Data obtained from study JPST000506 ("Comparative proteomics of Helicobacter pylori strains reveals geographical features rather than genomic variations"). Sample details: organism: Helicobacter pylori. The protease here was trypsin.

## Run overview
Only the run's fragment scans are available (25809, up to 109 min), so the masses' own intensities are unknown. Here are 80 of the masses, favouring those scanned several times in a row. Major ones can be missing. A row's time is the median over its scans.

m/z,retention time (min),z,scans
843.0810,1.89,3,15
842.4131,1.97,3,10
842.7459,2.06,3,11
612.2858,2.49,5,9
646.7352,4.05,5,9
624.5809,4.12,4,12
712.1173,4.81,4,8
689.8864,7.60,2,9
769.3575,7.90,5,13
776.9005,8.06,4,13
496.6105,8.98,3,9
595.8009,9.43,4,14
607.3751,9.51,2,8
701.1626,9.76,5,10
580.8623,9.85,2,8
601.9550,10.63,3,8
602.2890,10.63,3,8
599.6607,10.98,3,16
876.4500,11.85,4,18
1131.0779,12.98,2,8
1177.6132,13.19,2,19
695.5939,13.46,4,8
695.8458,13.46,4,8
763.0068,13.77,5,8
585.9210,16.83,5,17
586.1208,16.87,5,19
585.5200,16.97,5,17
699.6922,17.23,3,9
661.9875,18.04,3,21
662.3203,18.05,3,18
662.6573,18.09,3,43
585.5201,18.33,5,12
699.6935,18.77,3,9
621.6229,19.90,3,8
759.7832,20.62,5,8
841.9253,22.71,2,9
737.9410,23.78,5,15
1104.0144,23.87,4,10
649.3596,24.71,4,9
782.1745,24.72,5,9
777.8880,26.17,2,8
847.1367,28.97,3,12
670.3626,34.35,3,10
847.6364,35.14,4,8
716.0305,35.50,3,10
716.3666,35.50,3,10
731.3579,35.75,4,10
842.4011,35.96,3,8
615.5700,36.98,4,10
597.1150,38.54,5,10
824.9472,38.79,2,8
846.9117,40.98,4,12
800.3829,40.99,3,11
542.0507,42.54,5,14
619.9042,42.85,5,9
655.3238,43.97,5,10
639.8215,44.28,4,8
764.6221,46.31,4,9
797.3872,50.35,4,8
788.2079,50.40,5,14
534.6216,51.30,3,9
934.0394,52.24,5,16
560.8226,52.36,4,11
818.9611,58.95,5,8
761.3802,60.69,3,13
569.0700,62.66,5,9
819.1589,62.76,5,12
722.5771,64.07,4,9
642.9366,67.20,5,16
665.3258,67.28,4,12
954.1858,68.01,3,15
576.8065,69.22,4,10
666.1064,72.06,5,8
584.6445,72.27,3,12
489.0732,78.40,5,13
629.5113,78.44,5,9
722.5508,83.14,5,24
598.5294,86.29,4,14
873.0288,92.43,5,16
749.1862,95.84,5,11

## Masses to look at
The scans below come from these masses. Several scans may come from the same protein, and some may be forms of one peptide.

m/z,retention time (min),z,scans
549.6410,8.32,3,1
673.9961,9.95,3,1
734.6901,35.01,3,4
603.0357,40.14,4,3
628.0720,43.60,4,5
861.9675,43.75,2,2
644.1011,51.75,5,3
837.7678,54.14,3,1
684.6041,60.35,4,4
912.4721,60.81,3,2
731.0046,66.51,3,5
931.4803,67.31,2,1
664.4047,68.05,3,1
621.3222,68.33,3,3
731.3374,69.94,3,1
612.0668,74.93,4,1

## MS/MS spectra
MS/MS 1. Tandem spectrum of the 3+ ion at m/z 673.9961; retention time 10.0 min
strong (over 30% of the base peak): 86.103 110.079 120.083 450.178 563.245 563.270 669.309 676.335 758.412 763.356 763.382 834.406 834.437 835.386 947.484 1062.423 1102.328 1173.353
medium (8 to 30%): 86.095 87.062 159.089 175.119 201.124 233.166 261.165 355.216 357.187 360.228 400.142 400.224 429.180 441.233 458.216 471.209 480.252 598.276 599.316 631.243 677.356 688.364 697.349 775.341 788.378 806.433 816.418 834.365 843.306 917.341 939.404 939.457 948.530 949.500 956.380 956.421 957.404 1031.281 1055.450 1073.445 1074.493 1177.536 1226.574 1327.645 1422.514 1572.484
Fragment ions:
mz,ion
763.382,y6
834.406,y7
563.270,y4
450.178,y3
676.335,y5
947.484,y8
669.309,b8
956.421,b11-H2O
175.119,y1
86.095,immonium L/I
598.276,b7
788.378,y15-NH3 2+
816.418,y7-H2O
Potential peptides:
  DGPSAGIAM[+15.9949]ASVIASILC[+57.0215]DR (90%)

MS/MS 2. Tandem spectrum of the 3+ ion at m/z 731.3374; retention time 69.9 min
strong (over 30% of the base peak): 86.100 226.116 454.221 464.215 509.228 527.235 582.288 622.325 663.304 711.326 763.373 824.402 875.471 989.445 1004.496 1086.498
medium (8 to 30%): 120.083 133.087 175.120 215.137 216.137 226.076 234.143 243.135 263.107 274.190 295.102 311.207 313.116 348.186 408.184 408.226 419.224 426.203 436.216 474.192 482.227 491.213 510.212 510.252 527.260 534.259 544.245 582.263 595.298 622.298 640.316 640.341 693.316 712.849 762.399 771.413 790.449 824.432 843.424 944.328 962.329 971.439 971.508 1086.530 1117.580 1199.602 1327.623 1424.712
Fragment ions:
mz,ion
1004.496,y8
663.304,y5
875.471,y7
1117.580,y9
944.328,b8-NH3
274.190,y2
175.120,y1
Potential peptides:
  QDMVDDQELLELVEMEVR isolated at M+1 (55%)
  QDMVDDQ[+0.9840]ELLELVEMEVR (25%)
  Q[+0.9840]DMVDDQELLELVEMEVR (5%)

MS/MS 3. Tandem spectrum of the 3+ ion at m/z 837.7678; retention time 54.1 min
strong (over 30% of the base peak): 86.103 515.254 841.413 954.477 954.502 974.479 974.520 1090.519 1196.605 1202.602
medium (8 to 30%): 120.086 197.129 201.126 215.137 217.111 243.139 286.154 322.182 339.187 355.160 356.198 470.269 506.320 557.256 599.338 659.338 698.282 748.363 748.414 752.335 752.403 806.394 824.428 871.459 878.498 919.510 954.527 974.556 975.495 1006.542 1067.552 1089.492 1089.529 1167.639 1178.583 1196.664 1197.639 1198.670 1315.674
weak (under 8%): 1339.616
Fragment ions:
mz,ion
974.520,y8
841.413,b9
1202.602,y10
515.254,b5
1196.605,b12
954.502,b10
355.160,int(PEQ)
1089.529,y9
748.414,y6
322.182,y2
871.459,y15 2+
1315.674,y11
Potential peptides:
  SVRGDPASALLEILDPEQNIAFR (90%)

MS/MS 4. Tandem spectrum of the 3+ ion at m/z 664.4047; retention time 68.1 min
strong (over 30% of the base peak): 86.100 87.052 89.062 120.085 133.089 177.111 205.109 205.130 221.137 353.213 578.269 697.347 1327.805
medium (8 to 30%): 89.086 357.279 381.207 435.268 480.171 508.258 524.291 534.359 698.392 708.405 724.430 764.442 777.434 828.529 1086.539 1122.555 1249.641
Fragment ions: nothing assigned
Potential peptides: no reliable match

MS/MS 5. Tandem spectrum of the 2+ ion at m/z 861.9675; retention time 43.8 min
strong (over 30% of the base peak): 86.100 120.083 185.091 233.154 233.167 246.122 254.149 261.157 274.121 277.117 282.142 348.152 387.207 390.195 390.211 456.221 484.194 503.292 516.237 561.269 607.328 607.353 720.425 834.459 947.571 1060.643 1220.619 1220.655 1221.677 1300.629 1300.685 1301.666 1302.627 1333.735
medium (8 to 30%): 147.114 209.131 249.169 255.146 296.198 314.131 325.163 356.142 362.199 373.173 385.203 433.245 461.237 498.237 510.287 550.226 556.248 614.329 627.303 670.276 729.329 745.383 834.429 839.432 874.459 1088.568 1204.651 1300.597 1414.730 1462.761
Fragment ions:
mz,ion
607.353,y5
233.167,a2
834.459,y7
390.195,b3
261.157,b2
947.571,y8
1060.643,y9
120.083,immonium F
720.425,y6
1300.685,b11
1220.655,y10
348.152,int(PSY)
503.292,b4
1333.735,y11
461.237,int(LPSY)
362.199,a3
1462.761,y12
550.226,int(FEIC[+57.0215])
510.287,y4
147.114,y1
Potential peptides:
  LFEIC[+57.0215]LLNLPSYIK (99%)

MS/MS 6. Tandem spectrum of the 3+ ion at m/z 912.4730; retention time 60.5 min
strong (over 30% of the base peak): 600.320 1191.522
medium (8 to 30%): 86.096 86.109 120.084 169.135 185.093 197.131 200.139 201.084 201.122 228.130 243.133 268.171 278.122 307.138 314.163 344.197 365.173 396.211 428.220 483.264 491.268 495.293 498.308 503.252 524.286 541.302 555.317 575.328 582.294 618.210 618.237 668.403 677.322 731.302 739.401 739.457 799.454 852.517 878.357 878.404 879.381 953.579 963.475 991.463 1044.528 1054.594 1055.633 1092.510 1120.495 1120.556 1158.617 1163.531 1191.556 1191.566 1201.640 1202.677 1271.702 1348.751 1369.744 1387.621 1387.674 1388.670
Fragment ions:
mz,ion
1120.495,b9
991.463,b8
852.517,y8
344.197,int(PVF)
1348.751,y12
953.579,y9
668.403,y6
1191.556,b10
618.237,b5
1388.670,b12 isotope
963.475,a8
731.302,b6
555.317,y5
1092.510,a9
86.096,immonium L/I
739.457,y7
799.454,y15-H2O 2+
1387.674,b12
498.308,y4
Potential peptides:
  REGC[+57.0215]DLFIEAPVFFTTIALGHTIK (99%)

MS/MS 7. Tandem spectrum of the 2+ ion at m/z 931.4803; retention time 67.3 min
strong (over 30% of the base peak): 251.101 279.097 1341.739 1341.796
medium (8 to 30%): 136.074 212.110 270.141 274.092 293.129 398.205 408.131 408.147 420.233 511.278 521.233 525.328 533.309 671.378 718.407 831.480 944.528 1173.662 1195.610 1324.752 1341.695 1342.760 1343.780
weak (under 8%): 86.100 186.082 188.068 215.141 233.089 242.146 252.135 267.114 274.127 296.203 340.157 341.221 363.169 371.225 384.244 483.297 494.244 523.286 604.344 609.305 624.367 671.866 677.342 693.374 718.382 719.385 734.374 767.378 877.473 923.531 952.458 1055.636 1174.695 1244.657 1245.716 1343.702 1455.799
Fragment ions:
mz,ion
251.101,a2
279.097,b2
1341.739,y12
398.205,int(PATQ)
420.233,y3
671.378,y12 2+
521.233,b4
408.147,b3
1173.662,y10
533.309,y4
831.480,y7
1324.752,y12-NH3
270.141,int(PAT)
136.074,immonium Y
718.382,y6
604.344,y5
252.135,int(PAT-H2O)
624.367,int(PATQLL)
Potential peptides:
  DYELPATQLLNALC[+57.0215]LK (99%)

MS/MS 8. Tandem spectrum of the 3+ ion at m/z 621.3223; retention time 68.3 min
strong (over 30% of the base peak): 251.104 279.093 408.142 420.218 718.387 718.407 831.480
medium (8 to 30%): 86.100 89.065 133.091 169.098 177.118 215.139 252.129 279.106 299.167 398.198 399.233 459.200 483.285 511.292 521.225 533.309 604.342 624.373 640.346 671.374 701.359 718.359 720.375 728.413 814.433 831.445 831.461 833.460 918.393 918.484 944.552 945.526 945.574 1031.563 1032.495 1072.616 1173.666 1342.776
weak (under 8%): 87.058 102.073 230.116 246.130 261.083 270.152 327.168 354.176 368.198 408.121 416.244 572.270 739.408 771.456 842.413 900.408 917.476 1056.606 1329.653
The same neutral mass as scan 7, at another charge. The peaks in common include that scan's b3, b4, y4, y5, y6, y7, y10 and y12 2+.
Fragment ions:
mz,ion
251.104,a2
718.387,y6
408.142,b3
831.480,y7
420.218,y3
279.093,b2
604.342,y5
671.374,y12 2+
944.552,y8
533.309,y4
1173.666,y10
299.167,int(LNA)
169.098,int(PA)
1072.616,y9
521.225,b4
459.200,int(NALC[+57.0215])
624.373,int(PATQLL)
701.359,y6-NH3
814.433,y7-NH3
261.083,b2-H2O
900.408,b8-H2O
416.244,y7 2+
1329.653,b12
Potential peptides:
  DYELPATQLLNALC[+57.0215]LK (99%)

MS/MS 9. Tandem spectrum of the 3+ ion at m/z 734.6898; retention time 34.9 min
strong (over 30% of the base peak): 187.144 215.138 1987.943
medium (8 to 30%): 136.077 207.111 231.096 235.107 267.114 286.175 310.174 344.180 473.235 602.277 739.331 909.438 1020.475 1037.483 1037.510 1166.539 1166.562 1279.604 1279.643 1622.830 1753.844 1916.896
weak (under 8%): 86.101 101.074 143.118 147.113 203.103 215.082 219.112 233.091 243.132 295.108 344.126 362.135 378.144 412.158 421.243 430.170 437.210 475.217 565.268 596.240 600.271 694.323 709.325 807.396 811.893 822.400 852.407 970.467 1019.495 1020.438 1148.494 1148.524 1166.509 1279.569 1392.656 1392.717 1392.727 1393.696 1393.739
Fragment ions:
mz,ion
187.144,a2
215.138,b2
1987.943,y16
739.331,y5
909.438,y7
286.175,b3
1166.539,y9
1279.643,y10
1020.475,y8-NH3
1916.896,y15
1753.844,y14
602.277,y4
207.111,int(AY-CO)
235.107,int(AY)
473.235,y3
1037.510,y8
231.096,int(TE)
267.114,int(YM-CO)
344.180,int(TEI)
1622.830,y13
136.077,immonium Y
310.174,y2
362.135,int(MTE)
1392.717,y11
344.126,int(MTE-H2O)
811.893,y13 2+
475.217,int(MTEI)
243.132,int(EI)
1148.524,y9-H2O
295.108,int(YM)
437.210,int(GIHE)
430.170,int(HEY)
412.158,int(HEY-H2O)
147.113,y1
203.103,int(TE-CO)
1019.495,y8-H2O
Potential peptides:
  TLAYMTEIIEQGIHEYYK (55%)
  TLAYMTELIEQGIHEYYK (45%)
I/L variants: identical fragment masses.

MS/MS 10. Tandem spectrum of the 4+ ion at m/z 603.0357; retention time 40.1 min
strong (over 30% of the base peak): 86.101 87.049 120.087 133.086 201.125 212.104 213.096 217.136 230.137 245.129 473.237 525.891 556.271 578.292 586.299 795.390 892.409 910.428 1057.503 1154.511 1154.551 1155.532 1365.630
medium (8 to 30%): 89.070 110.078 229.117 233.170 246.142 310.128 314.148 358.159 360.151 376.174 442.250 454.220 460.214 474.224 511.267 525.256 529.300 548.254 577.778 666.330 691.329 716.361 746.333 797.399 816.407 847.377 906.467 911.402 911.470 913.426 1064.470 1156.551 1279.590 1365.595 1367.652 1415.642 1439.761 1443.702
Fragment ions:
mz,ion
1365.630,y11
795.390,y6
201.125,a2
910.428,y7
1057.503,y8
1154.551,y9
473.237,int(PFLD)
892.409,y7-H2O
229.117,b2
358.159,b3
577.778,y9 2+
913.426,b8-H2O
Potential peptides:
  DIEPFLDTIPNPFDEDFTKR (90%)

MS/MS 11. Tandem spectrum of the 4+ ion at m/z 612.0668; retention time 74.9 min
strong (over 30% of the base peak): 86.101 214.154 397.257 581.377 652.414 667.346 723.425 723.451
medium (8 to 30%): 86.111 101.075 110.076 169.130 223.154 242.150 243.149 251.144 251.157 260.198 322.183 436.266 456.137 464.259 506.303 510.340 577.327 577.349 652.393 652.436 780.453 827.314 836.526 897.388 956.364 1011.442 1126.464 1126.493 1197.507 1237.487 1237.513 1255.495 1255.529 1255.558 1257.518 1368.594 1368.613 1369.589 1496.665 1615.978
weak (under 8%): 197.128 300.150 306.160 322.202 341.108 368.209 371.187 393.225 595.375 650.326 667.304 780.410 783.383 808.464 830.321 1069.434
Fragment ions:
mz,ion
214.154,a2
723.451,y7
652.414,y6
397.257,y3
581.377,y5
1496.665,b13
242.150,b2
1197.507,b10
836.526,y8
510.340,y4
1615.978,y15
260.198,y2
830.321,b7
371.187,b3
393.225,int(AALH)
Potential peptides:
  [+57.0215]-ALEDNDDPNRIADLIAAALHLK (75%)

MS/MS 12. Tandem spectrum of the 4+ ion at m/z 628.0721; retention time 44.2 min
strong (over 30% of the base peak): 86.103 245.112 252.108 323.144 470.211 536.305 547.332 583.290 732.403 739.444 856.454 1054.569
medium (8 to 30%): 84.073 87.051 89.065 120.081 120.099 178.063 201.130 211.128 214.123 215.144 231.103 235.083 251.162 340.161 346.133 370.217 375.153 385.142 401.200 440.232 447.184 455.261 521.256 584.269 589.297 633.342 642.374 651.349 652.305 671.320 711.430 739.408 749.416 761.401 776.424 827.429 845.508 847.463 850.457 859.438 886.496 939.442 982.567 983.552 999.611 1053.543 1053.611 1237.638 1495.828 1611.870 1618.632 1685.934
Fragment ions:
mz,ion
470.211,b4
323.144,b3
252.108,b2
583.290,b5
856.454,y15 2+
732.403,y6
845.508,y7
120.081,immonium F
652.305,b6-H2O
739.408,y13-H2O 2+
1495.828,y13
982.567,y8
847.463,y15-H2O 2+
1053.611,y9
Potential peptides:
  [+57.0215]-GHAFLSQTDTEVIAHLLEETLK (30%)
  GH[+57.0215]AFLSQTDTEVIAHLLEETLK (10%)
These differ only in where the modification sits.

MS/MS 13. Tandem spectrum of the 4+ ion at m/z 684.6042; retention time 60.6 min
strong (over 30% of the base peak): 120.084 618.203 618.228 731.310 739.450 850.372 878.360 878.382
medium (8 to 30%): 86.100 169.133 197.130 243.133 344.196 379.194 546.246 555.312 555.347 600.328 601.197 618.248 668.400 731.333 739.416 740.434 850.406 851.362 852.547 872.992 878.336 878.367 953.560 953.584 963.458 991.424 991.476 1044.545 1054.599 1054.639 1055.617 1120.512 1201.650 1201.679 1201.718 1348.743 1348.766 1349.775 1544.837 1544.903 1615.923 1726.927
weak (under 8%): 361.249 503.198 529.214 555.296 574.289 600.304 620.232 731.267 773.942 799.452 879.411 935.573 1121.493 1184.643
The same neutral mass as scan 6, in a different charge state and at about the same time. The peaks in common include that scan's b5, b6, b8, b9, y6, y7, y9 and y12.
Fragment ions:
mz,ion
731.310,b6
878.382,b7
618.228,b5
739.450,y7
1544.903,y14
1615.923,y15
1201.679,y11
1054.639,y10
953.584,y9
1726.927,y16-H2O
852.547,y8
344.196,int(PVF)
668.400,y6
197.130,int(PV)
991.476,b8
243.133,int(IE)
601.197,b5-NH3
169.133,int(PV-CO)
872.992,y16 2+
1348.766,y12
1120.512,b9
503.198,b4
361.249,y3
799.452,y15-H2O 2+
935.573,y9-H2O
Potential peptides:
  REGC[+57.0215]DLFIEAPVFFTTIALGHTIK (99%)

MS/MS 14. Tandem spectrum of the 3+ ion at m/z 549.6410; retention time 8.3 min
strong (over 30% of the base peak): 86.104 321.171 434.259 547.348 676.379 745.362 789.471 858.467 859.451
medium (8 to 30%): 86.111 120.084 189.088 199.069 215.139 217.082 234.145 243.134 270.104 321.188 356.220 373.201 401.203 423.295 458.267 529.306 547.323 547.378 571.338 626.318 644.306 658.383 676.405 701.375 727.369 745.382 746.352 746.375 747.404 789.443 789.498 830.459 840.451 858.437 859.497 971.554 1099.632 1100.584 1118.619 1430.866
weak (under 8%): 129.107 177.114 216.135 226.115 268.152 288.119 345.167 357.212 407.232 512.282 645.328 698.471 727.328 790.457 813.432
Fragment ions:
mz,ion
676.379,y6
789.471,y7
547.348,y5
434.259,y4
858.467,b8
321.171,y3
727.369,b7-H2O
243.134,int(IE)
840.451,b8-H2O
270.104,b3-H2O
1430.866,y13
745.382,b7
215.139,int(TI)
658.383,y6-H2O
189.088,a2
199.069,b2-H2O
217.082,b2
1100.584,b10
356.220,int(IIE)
971.554,b9
234.145,y2
830.459,a8
529.306,b5
626.318,b6-H2O
1118.619,y10
401.203,b4
357.212,int(IKD)
288.119,b3
216.135,y2-H2O
Potential peptides:
  DTAIKDTIIEILSSK (99%)

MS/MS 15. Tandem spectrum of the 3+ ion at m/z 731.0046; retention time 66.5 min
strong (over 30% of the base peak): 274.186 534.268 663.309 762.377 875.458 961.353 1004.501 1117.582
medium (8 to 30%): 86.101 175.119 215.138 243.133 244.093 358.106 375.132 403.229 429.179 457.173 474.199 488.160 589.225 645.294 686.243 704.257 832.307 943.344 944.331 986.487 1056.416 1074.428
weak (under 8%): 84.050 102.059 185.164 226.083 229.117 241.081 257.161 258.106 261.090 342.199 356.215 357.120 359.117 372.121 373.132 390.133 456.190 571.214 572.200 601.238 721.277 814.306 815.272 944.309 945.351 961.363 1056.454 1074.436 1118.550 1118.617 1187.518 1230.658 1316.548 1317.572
Fragment ions:
mz,ion
762.377,y6
663.309,y5
1004.501,y8
875.458,y7
961.353,b8
534.268,y4
1117.582,y9
274.186,y2
943.344,b8-H2O
243.133,int(EL)
944.331,b8-NH3
832.307,b7
175.119,y1
1056.416,b9-H2O
375.132,b3
457.173,b4-NH3
403.229,y3
474.199,b4
244.093,b2
645.294,y5-H2O
686.243,b6-H2O
488.160,int(DDQE)
215.138,int(EL-CO)
704.257,b6
986.487,y8-H2O
589.225,b5
358.106,b3-NH3
814.306,b7-H2O
572.200,b5-NH3
229.117,int(VE)
1074.436,b9
261.090,int(EM)
571.214,b5-H2O
356.215,int(ELL)
258.106,int(QE)
257.161,y2-NH3
373.132,int(DQE)
359.117,int(DDQ)
1230.658,y10
342.199,int(ELV)
1187.518,b10
815.272,b7-NH3
226.083,b2-H2O
456.190,b4-H2O
390.133,int(EME)
357.120,b3-H2O
1316.548,b11
372.121,int(EME-H2O)
Potential peptides:
  QDMVDDQELLELVEMEVR (99%)

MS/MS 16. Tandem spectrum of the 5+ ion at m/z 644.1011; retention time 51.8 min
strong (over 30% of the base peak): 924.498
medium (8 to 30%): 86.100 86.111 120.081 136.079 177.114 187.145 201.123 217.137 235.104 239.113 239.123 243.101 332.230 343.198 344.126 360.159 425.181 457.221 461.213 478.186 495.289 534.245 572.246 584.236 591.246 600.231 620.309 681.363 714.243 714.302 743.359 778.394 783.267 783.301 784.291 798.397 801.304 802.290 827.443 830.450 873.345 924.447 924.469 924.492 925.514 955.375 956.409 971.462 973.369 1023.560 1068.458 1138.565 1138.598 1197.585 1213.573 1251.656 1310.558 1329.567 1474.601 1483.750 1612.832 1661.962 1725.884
Fragment ions:
mz,ion
1612.832,y14
1138.598,y10
239.113,b2
955.375,b10-H2O
1023.560,y9
801.304,b8
924.492,y8
1310.558,b13-H2O
1483.750,y13
973.369,b10
425.181,b4
1251.656,y11
827.443,y7
1725.884,y15
120.081,immonium F
798.397,y14-NH3 2+
1474.601,b14-NH3
360.159,int(MLD)
478.186,b10-H2O 2+
783.301,b8-H2O
1068.458,b11-H2O
495.289,y4
332.230,y3
343.198,int(TLQ)
Potential peptides:
  THADSSDSATLQNYIETMLDVPFGQYGKK (99%)

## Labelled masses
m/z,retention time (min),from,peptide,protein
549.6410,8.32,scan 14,DTAIKDTIIEILSSK,fliL
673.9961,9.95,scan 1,DGPSAGIAM[+15.9949]ASVIASILC[+57.0215]DR,lon
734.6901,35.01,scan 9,TLAYMTEIIEQGIHEYYK (I or L uncertain),a variant or close relative of Chemotaxis protein (A0AAX0RIZ2)
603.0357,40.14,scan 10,DIEPFLDTIPNPFDEDFTKR,Glycosyltransferase family 8 protein (A0A7K1P199)
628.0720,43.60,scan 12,[+57.0215]-GHAFLSQTDTEVIAHLLEETLK (only a guess),"glmS, if the peptide is right"
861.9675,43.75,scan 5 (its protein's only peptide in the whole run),LFEIC[+57.0215]LLNLPSYIK,3'-5' exonuclease (A0AAC8SBI1) (rests on one peptide)
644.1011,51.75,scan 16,THADSSDSATLQNYIETMLDVPFGQYGKK,lon
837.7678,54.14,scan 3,SVRGDPASALLEILDPEQNIAFR,lon
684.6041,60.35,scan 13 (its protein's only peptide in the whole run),REGC[+57.0215]DLFIEAPVFFTTIALGHTIK,dnaJ (rests on one peptide)
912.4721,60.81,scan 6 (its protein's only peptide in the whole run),REGC[+57.0215]DLFIEAPVFFTTIALGHTIK,dnaJ (rests on one peptide)
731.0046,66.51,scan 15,QDMVDDQELLELVEMEVR,tuf
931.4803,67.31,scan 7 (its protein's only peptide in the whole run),DYELPATQLLNALC[+57.0215]LK,DNA translocase FtsK (A0A7K1NYN7) (rests on one peptide)
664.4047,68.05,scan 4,no label,-
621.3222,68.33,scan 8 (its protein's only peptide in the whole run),DYELPATQLLNALC[+57.0215]LK,DNA translocase FtsK (A0A7K1NYN7) (rests on one peptide)
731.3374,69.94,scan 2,QDMVDDQELLELVEMEVR isolated at M+1 (uncertain),"tuf, if the peptide is right"
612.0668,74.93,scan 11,[+57.0215]-ALEDNDDPNRIADLIAAALHLK (uncertain),"lon, if the peptide is right"

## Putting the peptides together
- Scans 1, 3 and 16: 3 peptides of Lon protease (lon, A0A6F8EKQ1). These scans cover residues 281-309, 442-464 and 737-756 of its 834 residues. Scan 11 may belong here too.